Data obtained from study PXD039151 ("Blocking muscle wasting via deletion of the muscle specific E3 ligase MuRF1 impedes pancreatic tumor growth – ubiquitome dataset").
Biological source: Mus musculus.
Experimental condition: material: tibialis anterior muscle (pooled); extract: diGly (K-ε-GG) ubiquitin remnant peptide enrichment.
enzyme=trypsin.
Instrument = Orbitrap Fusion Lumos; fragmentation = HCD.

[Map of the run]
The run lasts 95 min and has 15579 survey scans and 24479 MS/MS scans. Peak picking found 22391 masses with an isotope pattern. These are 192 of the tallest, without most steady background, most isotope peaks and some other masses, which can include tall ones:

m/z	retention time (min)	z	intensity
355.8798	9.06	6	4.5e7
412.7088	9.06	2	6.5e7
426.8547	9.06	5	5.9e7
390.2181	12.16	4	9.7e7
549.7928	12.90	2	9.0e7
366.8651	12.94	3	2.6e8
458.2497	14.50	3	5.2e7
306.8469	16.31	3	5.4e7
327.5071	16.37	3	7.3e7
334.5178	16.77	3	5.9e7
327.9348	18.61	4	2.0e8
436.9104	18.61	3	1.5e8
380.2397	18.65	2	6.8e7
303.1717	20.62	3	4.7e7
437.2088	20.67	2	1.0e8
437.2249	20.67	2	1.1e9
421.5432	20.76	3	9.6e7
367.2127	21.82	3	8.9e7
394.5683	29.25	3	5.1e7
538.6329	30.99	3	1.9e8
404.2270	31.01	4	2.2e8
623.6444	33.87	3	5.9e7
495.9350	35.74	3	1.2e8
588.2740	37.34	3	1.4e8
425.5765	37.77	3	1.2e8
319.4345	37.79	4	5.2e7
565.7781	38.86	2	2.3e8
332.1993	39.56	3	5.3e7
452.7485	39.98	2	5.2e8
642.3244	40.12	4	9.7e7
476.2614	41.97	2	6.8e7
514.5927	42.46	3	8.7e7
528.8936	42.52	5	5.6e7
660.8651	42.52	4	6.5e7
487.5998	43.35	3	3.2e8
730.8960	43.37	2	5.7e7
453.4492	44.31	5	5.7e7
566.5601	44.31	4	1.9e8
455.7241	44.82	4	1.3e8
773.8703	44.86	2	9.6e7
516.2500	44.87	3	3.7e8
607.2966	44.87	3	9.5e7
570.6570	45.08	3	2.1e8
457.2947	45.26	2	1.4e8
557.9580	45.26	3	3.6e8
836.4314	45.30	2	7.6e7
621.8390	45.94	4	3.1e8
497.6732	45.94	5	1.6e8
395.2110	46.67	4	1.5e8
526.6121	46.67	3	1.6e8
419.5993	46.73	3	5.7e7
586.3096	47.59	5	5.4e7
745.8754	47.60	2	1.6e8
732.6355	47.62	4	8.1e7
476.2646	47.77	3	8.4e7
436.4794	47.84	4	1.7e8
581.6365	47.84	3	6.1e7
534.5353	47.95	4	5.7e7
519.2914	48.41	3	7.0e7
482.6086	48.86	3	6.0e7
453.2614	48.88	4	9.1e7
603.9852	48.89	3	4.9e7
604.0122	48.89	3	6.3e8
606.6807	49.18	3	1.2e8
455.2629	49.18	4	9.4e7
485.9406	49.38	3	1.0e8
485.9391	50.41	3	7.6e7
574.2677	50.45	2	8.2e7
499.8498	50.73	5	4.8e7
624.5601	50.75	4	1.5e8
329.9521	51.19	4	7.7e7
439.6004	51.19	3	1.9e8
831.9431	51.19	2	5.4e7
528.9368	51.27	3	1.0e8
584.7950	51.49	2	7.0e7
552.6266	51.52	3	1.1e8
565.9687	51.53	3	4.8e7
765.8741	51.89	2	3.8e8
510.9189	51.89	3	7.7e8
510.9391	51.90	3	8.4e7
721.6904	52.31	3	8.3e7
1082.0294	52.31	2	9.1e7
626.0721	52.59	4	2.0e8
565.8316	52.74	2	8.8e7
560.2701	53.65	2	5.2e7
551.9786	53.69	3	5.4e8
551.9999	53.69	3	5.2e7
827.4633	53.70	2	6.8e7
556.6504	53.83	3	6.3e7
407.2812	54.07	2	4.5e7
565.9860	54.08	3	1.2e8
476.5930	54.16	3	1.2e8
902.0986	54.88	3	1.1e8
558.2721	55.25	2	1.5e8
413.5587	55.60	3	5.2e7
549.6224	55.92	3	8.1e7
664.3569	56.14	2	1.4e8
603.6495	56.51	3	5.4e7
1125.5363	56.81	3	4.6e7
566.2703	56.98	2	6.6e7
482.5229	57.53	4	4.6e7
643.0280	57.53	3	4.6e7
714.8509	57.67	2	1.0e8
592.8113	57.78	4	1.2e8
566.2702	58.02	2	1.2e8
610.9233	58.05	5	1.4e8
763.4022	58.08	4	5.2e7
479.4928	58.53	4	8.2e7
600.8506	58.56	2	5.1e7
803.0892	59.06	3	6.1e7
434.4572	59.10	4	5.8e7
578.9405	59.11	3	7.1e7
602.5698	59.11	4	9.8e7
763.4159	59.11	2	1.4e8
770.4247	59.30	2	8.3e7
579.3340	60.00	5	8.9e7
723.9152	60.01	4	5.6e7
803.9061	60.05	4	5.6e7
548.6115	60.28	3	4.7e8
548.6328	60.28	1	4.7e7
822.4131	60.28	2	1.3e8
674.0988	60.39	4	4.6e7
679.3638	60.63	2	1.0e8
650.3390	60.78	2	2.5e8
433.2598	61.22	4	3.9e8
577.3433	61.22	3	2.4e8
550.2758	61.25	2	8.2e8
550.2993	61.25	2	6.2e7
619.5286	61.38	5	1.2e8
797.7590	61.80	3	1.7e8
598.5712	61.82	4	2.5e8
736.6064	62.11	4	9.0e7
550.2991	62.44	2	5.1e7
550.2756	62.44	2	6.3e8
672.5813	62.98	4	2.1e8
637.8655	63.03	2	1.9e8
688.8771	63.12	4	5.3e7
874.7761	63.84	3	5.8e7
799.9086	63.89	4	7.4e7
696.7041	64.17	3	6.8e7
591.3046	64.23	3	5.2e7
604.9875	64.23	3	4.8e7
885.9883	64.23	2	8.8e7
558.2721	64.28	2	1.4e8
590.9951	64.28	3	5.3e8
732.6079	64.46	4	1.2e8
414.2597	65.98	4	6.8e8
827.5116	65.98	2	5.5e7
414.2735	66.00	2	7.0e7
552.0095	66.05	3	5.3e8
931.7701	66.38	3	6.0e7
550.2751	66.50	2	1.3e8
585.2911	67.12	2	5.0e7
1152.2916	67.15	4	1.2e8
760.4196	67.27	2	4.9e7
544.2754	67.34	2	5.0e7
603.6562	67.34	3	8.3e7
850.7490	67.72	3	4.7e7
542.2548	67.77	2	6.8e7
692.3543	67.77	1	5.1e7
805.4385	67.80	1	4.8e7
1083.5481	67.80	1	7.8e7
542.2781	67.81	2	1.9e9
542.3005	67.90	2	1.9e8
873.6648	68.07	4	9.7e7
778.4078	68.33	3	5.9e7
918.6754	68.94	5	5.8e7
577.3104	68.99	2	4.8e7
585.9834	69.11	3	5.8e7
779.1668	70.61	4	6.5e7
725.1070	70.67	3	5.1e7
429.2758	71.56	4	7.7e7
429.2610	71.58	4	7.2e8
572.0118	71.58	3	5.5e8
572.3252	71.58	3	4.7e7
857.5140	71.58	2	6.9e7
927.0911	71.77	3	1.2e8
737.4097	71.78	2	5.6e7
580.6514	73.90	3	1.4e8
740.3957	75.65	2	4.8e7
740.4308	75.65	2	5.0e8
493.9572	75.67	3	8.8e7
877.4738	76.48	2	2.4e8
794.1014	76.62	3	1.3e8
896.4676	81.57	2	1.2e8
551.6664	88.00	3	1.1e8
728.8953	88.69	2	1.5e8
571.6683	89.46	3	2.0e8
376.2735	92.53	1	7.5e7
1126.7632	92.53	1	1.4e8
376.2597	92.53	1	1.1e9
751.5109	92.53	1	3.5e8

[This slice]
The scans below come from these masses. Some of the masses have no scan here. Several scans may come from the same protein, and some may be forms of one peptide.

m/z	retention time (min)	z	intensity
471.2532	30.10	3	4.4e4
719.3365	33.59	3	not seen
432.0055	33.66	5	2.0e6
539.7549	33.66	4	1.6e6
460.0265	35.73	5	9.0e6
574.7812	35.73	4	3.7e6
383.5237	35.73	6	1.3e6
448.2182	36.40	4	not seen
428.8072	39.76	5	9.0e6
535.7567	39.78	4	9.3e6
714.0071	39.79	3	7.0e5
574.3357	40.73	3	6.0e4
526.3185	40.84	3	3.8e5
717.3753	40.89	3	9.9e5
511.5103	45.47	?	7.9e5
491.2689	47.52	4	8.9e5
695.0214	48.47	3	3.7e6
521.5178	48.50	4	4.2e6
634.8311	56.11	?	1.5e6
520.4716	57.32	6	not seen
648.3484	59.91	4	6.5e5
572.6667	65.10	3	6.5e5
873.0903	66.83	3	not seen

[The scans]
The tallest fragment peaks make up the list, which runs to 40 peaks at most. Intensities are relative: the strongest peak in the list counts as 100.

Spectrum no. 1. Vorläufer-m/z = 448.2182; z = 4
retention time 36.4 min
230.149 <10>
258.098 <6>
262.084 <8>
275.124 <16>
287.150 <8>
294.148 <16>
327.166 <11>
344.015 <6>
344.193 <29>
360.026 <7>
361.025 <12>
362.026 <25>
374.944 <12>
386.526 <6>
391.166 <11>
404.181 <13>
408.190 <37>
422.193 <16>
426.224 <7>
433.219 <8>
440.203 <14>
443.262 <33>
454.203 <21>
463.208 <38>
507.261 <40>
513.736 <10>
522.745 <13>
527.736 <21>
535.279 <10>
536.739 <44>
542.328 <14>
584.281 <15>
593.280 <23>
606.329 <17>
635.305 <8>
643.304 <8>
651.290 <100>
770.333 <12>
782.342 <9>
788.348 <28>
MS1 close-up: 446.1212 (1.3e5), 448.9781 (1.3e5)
Match: no reliable match

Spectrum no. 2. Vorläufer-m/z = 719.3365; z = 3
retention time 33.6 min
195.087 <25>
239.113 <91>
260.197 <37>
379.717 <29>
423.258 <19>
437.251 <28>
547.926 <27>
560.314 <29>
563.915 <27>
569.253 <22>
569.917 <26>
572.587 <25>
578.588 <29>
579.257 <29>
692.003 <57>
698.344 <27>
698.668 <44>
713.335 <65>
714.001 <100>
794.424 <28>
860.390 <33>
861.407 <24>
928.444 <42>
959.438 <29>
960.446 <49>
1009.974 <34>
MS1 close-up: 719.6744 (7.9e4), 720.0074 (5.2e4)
Match: HTVVHLAC(cam)M(ox)C(cam)HSFHYIK - 0.99
Source protein: Very-long-chain enoyl-CoA reductase (Tecr, Q9CY27)
Ion assignments:
  260.20 y2 +IK
  423.26 y3 +Y
  560.31 y4 +H
  794.42 y6 +SF
  860.39 y13 2+
  959.44 y15 2+ +VV
  1009.97 y16 2+ +T
  239.11 b2 +HT
  437.25 b4 +VV
  379.72 b7 2+ +HLA
  713.34 precursor-H2O 3+

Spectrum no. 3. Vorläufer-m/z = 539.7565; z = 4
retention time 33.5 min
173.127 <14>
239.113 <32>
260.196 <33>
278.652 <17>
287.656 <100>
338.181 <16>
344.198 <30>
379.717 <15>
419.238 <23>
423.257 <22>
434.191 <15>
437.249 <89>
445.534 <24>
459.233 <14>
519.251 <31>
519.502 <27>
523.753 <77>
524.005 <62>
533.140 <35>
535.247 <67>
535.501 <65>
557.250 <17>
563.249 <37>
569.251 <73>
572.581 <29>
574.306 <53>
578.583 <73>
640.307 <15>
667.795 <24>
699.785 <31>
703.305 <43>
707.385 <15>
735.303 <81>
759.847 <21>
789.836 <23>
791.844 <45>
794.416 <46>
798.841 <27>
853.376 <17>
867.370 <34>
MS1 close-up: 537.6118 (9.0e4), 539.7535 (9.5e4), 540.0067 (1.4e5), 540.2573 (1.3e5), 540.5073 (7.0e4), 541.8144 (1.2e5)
Same neutral mass as scan 2, at another charge and at about the same time. Recurring here: scan 2's b2, b4, b7 2+, y2, y3 and y6.
Match: HTVVHLAC(cam)M(ox)C(cam)HSFHYIK - 0.99
Source protein: Very-long-chain enoyl-CoA reductase (Tecr, Q9CY27)
Ion assignments:
  260.20 y2 +IK
  423.26 y3 +Y
  707.39 y5 +FH
  794.42 y6 +S
  699.79 y10 2+
  735.30 y11 2+ +A
  791.84 y12 2+ +L
  239.11 b2 +HT
  338.18 b3 +V
  437.25 b4 +V
  574.31 b5 +H
  287.66 b5 2+
  344.20 b6 2+ +L
  379.72 b7 2+ +A
  798.84 b13 2+
  867.37 b14 2+ +H
  578.58 b14 3+
  703.31 y11-CH4SO 2+
  759.85 y12-CH4SO 2+
  419.24 b4-H2O
  278.65 b5-H2O 2+
  789.84 b13-H2O 2+
  523.75 precursor-CH4SO 4+
  535.25 precursor-H2O 4+
  535.50 precursor-NH3 4+
  524.01 precursor-CH4SO 4+ iso1

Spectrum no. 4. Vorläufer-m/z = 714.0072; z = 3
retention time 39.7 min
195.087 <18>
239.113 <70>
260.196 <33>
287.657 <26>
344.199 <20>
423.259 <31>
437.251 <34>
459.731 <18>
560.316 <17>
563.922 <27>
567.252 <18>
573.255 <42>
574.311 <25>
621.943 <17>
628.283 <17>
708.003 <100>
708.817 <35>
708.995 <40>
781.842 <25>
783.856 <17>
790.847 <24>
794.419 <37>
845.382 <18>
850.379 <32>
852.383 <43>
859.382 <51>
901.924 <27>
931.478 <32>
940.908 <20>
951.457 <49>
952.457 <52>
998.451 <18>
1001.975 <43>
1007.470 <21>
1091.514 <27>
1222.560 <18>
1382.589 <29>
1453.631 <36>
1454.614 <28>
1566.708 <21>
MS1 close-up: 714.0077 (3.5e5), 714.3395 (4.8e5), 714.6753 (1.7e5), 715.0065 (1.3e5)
Relative to scan 2, the neutral mass is about 15.99 Da lighter. Shared peaks include that scan's b2, b4, y2, y3, y4 and y6. Moved by the same mass, divided by the ion's charge: that scan's y13 2+ to 852.38, y15 2+ to 951.46, y16 2+ to 1001.98.
Match: HTVVHLAC(cam)MC(cam)HSFHYIK - 0.99
Source protein: Very-long-chain enoyl-CoA reductase (Tecr, Q9CY27)
Ion assignments:
  260.20 y2 +IK
  423.26 y3 +Y
  560.32 y4 +H
  794.42 y6 +SF
  931.48 y7 +H
  1091.51 y8 +C(cam)
  1222.56 y9 +M
  1382.59 y10 +C(cam)
  1453.63 y11 +A
  1566.71 y12 +L
  783.86 y12 2+
  852.38 y13 2+ +H
  901.92 y14 2+ +V
  951.46 y15 2+ +V
  1001.98 y16 2+ +T
  239.11 b2 +HT
  437.25 b4 +VV
  574.31 b5 +H
  287.66 b5 2+
  344.20 b6 2+ +L
  459.73 b8 2+ +AC(cam)
  790.85 b13 2+
  859.38 b14 2+ +H
  940.91 b15 2+ +Y
  781.84 b13-H2O 2+
  850.38 b14-H2O 2+
  708.00 precursor-H2O 3+

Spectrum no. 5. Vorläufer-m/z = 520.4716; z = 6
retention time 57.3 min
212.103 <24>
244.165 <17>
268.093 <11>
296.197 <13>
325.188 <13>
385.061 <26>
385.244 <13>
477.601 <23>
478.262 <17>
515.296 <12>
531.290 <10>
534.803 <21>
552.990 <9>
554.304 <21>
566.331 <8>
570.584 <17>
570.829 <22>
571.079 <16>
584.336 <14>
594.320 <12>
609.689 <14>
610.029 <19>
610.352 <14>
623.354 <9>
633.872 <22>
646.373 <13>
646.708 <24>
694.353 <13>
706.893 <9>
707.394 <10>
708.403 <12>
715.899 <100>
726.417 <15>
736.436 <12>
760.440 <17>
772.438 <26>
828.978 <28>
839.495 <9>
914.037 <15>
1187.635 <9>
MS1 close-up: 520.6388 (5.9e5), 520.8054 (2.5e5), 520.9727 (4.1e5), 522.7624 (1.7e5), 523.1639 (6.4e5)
Match: VTIAQGGVLPNIQAVLLPKKTESHHK(gg)PK - 0.70 / VTIAQGGVLPNIQAVLLPKK(gg)TESHHKPK - 0.10 / VTIAQGGVLPNIQAVLLPK(gg)KTESHHKPK - 0.05
Positional isomers that this scan does not fully resolve.
Source protein: Histone H2A type 1-F (Hist1h2af, Q8CGP5)
Ion assignments (first sequence):
  244.17 y2 +PK
  623.35 y4 +HK(gg)
  715.90 y11 2+
  477.60 y11 3+
  772.44 y12 2+ +L
  515.30 y12 3+
  828.98 y13 2+ +L
  552.99 y13 3+
  914.04 y15 2+ +AV
  609.69 y15 3+
  760.44 y19 3+
  385.24 b4
  726.42 b8
  839.50 b9 +L
  1187.64 y9-H2O
  594.32 y9-H2O 2+
  706.89 y11-H2O 2+
  707.39 y11-NH3 2+
  296.20 b3-H2O
  708.40 b8-H2O
  212.10 PN internal
  325.19 LPN internal
  584.34 PKKTE internal
  610.03 y15 3+ iso1

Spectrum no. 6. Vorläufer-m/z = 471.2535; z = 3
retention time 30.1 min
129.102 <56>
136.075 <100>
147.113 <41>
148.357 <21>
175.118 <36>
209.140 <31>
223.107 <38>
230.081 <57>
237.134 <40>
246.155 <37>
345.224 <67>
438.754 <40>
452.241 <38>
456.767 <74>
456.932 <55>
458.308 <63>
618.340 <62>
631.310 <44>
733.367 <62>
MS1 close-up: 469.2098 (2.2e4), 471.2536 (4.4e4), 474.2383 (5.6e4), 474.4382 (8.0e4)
Match: HVTK(gg)VDC(cam)LVAR - 0.99
Source protein: SH2 domain-containing protein 3C (Sh2d3c, Q9QZS8)
Ion assignments:
  175.12 y1 +R
  246.16 y2 +A
  345.22 y3 +V
  458.31 y4 +L
  618.34 y5 +C(cam)
  733.37 y6 +D
  237.13 b2 +HV
  209.14 a2

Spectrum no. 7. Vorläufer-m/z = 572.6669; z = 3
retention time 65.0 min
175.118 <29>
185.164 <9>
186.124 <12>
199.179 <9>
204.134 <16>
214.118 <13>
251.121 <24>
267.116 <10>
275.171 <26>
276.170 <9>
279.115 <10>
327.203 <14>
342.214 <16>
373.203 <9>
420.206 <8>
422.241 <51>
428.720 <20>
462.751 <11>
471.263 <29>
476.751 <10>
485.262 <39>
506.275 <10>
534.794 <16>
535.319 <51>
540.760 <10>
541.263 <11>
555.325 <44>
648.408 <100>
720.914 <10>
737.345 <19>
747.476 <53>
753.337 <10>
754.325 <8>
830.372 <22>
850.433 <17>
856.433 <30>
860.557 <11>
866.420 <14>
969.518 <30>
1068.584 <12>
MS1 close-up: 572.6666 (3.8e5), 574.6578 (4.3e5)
Match: FKSHIDQLVLIFAGK - 0.99
Source protein: Ubiquilin-1 (Ubqln1, Q8R317)
Ion assignments:
  204.13 y2 +GK
  275.17 y3 +A
  422.24 y4 +F
  535.32 y5 +I
  648.41 y6 +L
  747.48 y7 +V
  860.56 y8 +L
  720.91 y13 2+
  276.17 b2 +FK
  856.43 b7
  428.72 b7 2+
  969.52 b8 +L
  485.26 b8 2+
  1068.58 b9 +V
  534.79 b9 2+
  186.12 y2-H2O
  420.21 b7-NH3 2+
  476.75 b8-NH3 2+

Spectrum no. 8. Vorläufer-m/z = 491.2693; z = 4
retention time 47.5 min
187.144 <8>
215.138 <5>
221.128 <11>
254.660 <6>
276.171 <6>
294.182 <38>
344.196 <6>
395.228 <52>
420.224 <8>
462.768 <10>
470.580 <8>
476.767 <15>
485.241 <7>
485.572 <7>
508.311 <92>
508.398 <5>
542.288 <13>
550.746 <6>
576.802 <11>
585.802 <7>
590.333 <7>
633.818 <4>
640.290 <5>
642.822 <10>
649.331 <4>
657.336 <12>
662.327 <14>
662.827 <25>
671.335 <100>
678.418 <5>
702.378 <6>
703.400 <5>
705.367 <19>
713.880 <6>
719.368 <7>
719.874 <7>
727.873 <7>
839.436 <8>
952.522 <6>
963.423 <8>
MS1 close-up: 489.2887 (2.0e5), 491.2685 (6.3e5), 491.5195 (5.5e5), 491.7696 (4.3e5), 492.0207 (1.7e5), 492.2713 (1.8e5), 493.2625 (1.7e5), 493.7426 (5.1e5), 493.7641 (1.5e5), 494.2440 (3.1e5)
Match: KLHWHHLMSNGIITFK - 0.99
Source protein: Cullin-5 (Cul5, Q9D5V5)
Ion assignments:
  294.18 y2 +FK
  395.23 y3 +T
  508.31 y4 +I
  254.66 y4 2+
  678.42 y6 +GI
  702.38 b5
  839.44 b6 +H
  420.22 b6 2+
  952.52 b7 +L
  476.77 b7 2+
  542.29 b8 2+ +M
  585.80 b9 2+ +S
  642.82 b10 2+ +N
  671.34 b11 2+ +G
  727.87 b12 2+ +I
  276.17 y2-H2O
  576.80 b9-H2O 2+
  633.82 b10-H2O 2+
  662.33 b11-H2O 2+
  662.83 b11-NH3 2+
  719.37 b12-NH3 2+
  187.14 IT-CO internal
  215.14 IT internal
  719.87 b12-NH3 2+ iso1

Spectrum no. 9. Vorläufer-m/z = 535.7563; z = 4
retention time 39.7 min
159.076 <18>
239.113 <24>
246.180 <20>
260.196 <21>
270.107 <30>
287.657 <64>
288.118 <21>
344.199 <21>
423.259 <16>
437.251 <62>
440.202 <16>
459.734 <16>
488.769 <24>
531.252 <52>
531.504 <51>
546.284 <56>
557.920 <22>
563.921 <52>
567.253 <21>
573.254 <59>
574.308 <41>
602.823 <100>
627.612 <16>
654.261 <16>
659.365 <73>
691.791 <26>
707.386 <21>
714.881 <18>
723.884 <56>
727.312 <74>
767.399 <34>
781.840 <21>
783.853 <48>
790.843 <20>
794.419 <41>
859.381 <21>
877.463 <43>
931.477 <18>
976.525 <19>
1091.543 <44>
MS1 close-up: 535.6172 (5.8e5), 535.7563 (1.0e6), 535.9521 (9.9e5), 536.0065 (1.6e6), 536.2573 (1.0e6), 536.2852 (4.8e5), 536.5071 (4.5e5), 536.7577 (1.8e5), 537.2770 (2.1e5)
The same neutral mass as scan 4, in a different charge state and at about the same time. Recurring here: that scan's b8 2+, b13 2+, b14 2+, y2, y3, y6, y7 and y12 2+.
Match: HTVVHLAC(cam)MC(cam)HSFHYIK - 0.99
Source protein: Very-long-chain enoyl-CoA reductase (Tecr, Q9CY27)
Ion assignments:
  260.20 y2 +IK
  423.26 y3 +Y
  707.39 y5 +FH
  794.42 y6 +S
  931.48 y7 +H
  691.79 y10 2+ +C(cam)MC(cam)
  727.31 y11 2+ +A
  783.85 y12 2+ +L
  239.11 b2 +HT
  437.25 b4 +VV
  574.31 b5 +H
  287.66 b5 2+
  344.20 b6 2+ +L
  459.73 b8 2+ +AC(cam)
  790.84 b13 2+
  859.38 b14 2+ +H
  573.25 b14 3+
  627.61 b15 3+ +Y
  781.84 b13-H2O 2+
  531.25 precursor-H2O 4+
  531.50 precursor-NH3 4+

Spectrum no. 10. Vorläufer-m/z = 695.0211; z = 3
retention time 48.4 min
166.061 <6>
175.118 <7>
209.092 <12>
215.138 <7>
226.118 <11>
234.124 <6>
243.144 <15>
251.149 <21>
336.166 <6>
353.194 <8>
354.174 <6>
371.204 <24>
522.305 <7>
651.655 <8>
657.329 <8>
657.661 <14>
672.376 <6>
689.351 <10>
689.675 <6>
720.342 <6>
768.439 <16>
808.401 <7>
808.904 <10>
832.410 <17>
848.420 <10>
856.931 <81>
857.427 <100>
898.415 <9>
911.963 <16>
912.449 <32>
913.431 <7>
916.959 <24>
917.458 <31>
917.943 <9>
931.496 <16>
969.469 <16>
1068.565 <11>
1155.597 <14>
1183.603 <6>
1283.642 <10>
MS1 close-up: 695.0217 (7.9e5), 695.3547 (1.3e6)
Match: NKQPGFQQSHYFVALYR - 0.99
Source protein: SH3 and cysteine-rich domain-containing protein 3 (Stac3, Q8BZ71)
Ion assignments:
  175.12 y1 +R
  522.31 y4 +ALY
  768.44 y6 +FV
  931.50 y7 +Y
  1068.57 y8 +H
  1155.60 y9 +S
  1283.64 y10 +Q
  808.40 y13 2+ +GFQ
  856.93 y14 2+ +P
  243.14 b2 +NK
  371.20 b3 +Q
  848.42 y14-NH3 2+
  911.96 y15-H2O 2+
  912.45 y15-NH3 2+
  226.12 b2-NH3
  353.19 b3-H2O
  354.17 b3-NH3
  689.35 precursor-NH3 3+
  808.90 y13 2+ iso1
  857.43 y14 2+ iso1

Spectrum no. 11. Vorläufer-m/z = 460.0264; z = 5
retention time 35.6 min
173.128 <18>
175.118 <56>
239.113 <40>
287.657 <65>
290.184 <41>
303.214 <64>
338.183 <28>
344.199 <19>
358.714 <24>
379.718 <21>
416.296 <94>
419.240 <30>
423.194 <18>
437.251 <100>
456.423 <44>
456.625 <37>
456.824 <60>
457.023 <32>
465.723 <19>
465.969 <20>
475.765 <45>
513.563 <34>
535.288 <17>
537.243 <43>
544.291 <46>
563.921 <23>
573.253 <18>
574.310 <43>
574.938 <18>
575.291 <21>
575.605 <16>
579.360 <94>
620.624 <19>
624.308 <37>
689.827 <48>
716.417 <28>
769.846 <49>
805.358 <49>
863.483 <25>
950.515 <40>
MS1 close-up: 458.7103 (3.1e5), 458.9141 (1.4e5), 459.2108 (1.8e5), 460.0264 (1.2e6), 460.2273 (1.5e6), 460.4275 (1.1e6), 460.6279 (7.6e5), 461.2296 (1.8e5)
Relative to scan 4, this peptide measures about 156.10 Da heavier. The peaks in common include scan 4's b2, b4, b5, b5 2+ and b6 2+. Moved by the same mass: scan 4's y2 to 416.30 (y3 here), y3 to 579.36 (y4 here), y4 to 716.42 (y5 here), y6 to 950.52 (y7 here).
Match: HTVVHLAC(cam)MC(cam)HSFHYIKR - 0.99
Source protein: Very-long-chain enoyl-CoA reductase (Tecr, Q9CY27)
Ion assignments:
  175.12 y1 +R
  303.21 y2 +K
  416.30 y3 +I
  579.36 y4 +Y
  290.18 y4 2+
  716.42 y5 +H
  358.71 y5 2+
  863.48 y6 +F
  950.52 y7 +S
  475.77 y7 2+
  544.29 y8 2+ +H
  624.31 y9 2+ +C(cam)
  689.83 y10 2+ +M
  769.85 y11 2+ +C(cam)
  513.56 y11 3+
  805.36 y12 2+ +A
  537.24 y12 3+
  574.94 y13 3+ +L
  620.62 y14 3+ +H
  239.11 b2 +HT
  338.18 b3 +V
  437.25 b4 +V
  574.31 b5 +H
  287.66 b5 2+
  344.20 b6 2+ +L
  379.72 b7 2+ +A
  573.25 b14 3+
  535.29 y8-H2O 2+
  419.24 b4-H2O
  456.42 precursor-H2O 5+
  456.63 precursor-NH3 5+
  456.82 precursor-NH3 5+ iso1
  457.02 precursor-NH3 5+ iso2

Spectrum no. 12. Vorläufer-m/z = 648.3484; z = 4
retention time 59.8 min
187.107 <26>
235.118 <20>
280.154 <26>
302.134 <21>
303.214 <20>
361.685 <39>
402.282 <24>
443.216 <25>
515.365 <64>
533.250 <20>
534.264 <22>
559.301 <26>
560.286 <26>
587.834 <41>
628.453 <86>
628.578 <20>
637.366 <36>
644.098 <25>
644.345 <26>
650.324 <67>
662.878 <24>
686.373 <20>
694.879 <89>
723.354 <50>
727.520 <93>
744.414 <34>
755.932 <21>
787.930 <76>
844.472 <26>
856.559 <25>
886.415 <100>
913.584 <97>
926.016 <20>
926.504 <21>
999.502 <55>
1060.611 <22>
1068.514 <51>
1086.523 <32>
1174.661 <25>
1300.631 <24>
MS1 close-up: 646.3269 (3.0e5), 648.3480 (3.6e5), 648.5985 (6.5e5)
Match: QTIPHYYLSVDVNM(ox)GEVLLVRK - 0.99
Source protein: Dihydrolipoyllysine-residue acetyltransferase component of pyruvate dehydrogenase complex, mitochondrial (Dlat, Q8BMF4)
Ion assignments:
  303.21 y2 +RK
  402.28 y3 +V
  515.37 y4 +L
  628.45 y5 +L
  727.52 y6 +V
  856.56 y7 +E
  913.58 y8 +G
  1060.61 y9 +M(ox)
  1174.66 y10 +N
  587.83 y10 2+
  637.37 y11 2+ +V
  694.88 y12 2+ +D
  744.41 y13 2+ +V
  787.93 y14 2+ +S
  844.47 y15 2+ +L
  926.02 y16 2+ +Y
  662.88 y12-CH4SO 2+
  686.37 y12-NH3 2+
  755.93 y14-CH4SO 2+
  559.30 b5-H2O
  560.29 b5-NH3
  280.15 b5-H2O 2+
  723.35 b6-NH3
  361.69 b6-H2O 2+
  886.42 b7-NH3
  443.22 b7-H2O 2+
  999.50 b8-NH3
  1086.52 b9-NH3
  1300.63 b11-NH3
  650.32 b11-H2O 2+
  644.10 precursor-NH3 4+
  187.11 SV internal
  235.12 PH internal
  302.13 SVD internal
  644.35 precursor-NH3 4+ iso1

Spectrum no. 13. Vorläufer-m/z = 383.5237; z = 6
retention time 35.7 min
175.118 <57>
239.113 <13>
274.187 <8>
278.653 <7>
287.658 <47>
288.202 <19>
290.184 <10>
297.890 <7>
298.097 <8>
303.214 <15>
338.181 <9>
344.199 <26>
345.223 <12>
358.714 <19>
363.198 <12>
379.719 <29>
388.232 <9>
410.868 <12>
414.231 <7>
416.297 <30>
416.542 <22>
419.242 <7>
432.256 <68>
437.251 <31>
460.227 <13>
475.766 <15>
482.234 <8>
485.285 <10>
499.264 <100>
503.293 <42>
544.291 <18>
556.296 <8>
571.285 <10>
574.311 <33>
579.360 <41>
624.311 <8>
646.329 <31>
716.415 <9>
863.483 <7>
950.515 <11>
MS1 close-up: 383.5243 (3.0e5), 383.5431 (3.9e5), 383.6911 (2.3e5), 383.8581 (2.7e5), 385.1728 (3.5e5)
The same neutral mass as scan 11, at another charge and at about the same time. Shared peaks include scan 11's y4 2+, y5, y5 2+, y6, y7, y7 2+, y8 2+ and y9 2+.
Match: HTVVHLAC(cam)MC(cam)HSFHYIKR - 0.99
Source protein: Very-long-chain enoyl-CoA reductase (Tecr, Q9CY27)
Ion assignments:
  175.12 y1 +R
  303.21 y2 +K
  416.30 y3 +I
  579.36 y4 +Y
  290.18 y4 2+
  716.42 y5 +H
  358.71 y5 2+
  863.48 y6 +F
  950.52 y7 +S
  475.77 y7 2+
  544.29 y8 2+ +H
  363.20 y8 3+
  624.31 y9 2+ +C(cam)
  416.54 y9 3+
  460.23 y10 3+ +M
  239.11 b2 +HT
  338.18 b3 +V
  437.25 b4 +V
  574.31 b5 +H
  287.66 b5 2+
  344.20 b6 2+ +L
  379.72 b7 2+ +A
  419.24 b4-H2O
  556.30 b5-H2O
  278.65 b5-H2O 2+
  298.10 C(cam)H internal

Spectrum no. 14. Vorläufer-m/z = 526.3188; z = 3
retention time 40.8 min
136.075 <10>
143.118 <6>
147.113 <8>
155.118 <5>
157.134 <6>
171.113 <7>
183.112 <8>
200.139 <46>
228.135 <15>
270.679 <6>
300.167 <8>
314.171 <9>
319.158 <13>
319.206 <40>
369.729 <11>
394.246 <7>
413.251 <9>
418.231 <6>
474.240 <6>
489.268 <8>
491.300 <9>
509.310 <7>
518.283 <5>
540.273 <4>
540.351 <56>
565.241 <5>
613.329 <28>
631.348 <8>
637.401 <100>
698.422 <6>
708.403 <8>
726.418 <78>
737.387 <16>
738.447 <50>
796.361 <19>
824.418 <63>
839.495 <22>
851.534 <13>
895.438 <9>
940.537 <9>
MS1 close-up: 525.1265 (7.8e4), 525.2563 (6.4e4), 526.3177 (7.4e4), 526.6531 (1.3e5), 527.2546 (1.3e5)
Match: GK(gg)LEAIITPPPAKK - 0.99
Source protein: Core histone macro-H2A.1 (Macroh2a1, Q9QZQ8)
Ion assignments:
  147.11 y1 +K
  540.35 y5
  270.68 y5 2+
  637.40 y6 +P
  319.21 y6 2+
  738.45 y7 +T
  369.73 y7 2+
  851.53 y8 +I
  300.17 b2 +GK(gg)
  413.25 b3 +L
  613.33 b5 +EA
  726.42 b6 +I
  839.50 b7 +I
  940.54 b8 +T
  708.40 b6-H2O
  698.42 a6
  200.14 AK internal
  314.17 LEA internal
  394.25 PPAK internal
  491.30 PPPAK internal

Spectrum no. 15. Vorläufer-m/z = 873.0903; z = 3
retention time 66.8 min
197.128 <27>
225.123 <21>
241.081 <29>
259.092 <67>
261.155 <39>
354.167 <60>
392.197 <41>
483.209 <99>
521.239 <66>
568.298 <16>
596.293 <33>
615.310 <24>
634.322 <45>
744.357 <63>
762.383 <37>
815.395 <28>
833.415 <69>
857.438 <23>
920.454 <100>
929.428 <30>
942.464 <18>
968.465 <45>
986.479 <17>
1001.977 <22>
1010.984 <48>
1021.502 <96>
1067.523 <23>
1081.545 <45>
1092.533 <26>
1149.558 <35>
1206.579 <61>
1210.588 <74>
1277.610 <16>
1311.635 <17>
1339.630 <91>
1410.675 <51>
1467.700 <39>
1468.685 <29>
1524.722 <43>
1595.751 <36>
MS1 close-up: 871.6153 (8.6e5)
Match: no peptide assigned

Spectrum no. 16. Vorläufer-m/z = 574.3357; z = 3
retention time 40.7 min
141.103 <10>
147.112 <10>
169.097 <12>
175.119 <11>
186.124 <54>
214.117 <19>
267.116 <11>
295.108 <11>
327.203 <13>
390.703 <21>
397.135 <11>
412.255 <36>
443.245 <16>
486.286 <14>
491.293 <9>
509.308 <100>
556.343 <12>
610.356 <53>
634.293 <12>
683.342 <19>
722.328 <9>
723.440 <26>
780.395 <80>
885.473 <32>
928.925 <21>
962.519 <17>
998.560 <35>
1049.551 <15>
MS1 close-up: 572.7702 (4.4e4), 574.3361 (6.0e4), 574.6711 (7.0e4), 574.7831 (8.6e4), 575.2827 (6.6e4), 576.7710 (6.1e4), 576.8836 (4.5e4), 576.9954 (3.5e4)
Match: GSK(gg)GKLEAIITPPPAK - 0.50 / GSKGK(gg)LEAIITPPPAK - 0.40
Positional isomers that this scan does not fully resolve.
Source protein: Core histone macro-H2A.1 (Macroh2a1, Q9QZQ8)
Ion assignments (first sequence):
  147.11 y1 +K
  412.26 y4 +PPA
  509.31 y5 +P
  610.36 y6 +T
  723.44 y7 +I
  885.47 b8
  443.25 b8 2+
  998.56 b9 +I
  141.10 PA-CO internal
  169.10 PA internal
  186.12 GK internal

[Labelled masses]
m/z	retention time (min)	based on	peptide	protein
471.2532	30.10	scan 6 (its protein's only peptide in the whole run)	HVTK(gg)VDC(cam)LVAR	Sh2d3c (rests on one peptide)
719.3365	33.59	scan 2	HTVVHLAC(cam)M(ox)C(cam)HSFHYIK	Tecr
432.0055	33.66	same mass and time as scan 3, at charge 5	HTVVHLAC(cam)M(ox)C(cam)HSFHYIK	Tecr
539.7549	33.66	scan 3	HTVVHLAC(cam)M(ox)C(cam)HSFHYIK	Tecr
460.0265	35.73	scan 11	HTVVHLAC(cam)MC(cam)HSFHYIKR	Tecr
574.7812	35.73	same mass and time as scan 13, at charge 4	HTVVHLAC(cam)MC(cam)HSFHYIKR	Tecr
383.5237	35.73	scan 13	HTVVHLAC(cam)MC(cam)HSFHYIKR	Tecr
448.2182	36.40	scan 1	unlabelled	-
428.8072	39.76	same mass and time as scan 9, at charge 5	HTVVHLAC(cam)MC(cam)HSFHYIK	Tecr
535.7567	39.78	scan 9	HTVVHLAC(cam)MC(cam)HSFHYIK	Tecr
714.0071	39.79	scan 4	HTVVHLAC(cam)MC(cam)HSFHYIK	Tecr
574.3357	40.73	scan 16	GSK(gg)GKLEAIITPPPAK (site uncertain)	Macroh2a1
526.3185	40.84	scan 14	GK(gg)LEAIITPPPAKK	Macroh2a1
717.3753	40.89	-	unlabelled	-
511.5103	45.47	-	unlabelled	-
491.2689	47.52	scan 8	KLHWHHLMSNGIITFK	Cul5
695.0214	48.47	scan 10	NKQPGFQQSHYFVALYR	Stac3
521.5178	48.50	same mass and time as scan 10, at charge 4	NKQPGFQQSHYFVALYR	Stac3
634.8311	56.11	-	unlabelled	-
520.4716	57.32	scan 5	VTIAQGGVLPNIQAVLLPKKTESHHK(gg)PK (site uncertain)	Hist1h2af
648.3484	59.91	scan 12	QTIPHYYLSVDVNM(ox)GEVLLVRK	Dlat
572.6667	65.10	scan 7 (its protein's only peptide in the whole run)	FKSHIDQLVLIFAGK	Ubqln1 (rests on one peptide)
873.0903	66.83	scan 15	unlabelled	-

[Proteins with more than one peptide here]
- Scans 2, 3, 4, 9, 11 and 13: 2 peptides of Very-long-chain enoyl-CoA reductase (Tecr, Q9CY27). These scans cover residues 124-141 of its 308 residues.
- Scans 14 and 16: 2 peptides of Core histone macro-H2A.1 (Macroh2a1, Q9QZQ8). These scans cover residues 119-135 of its 369 residues.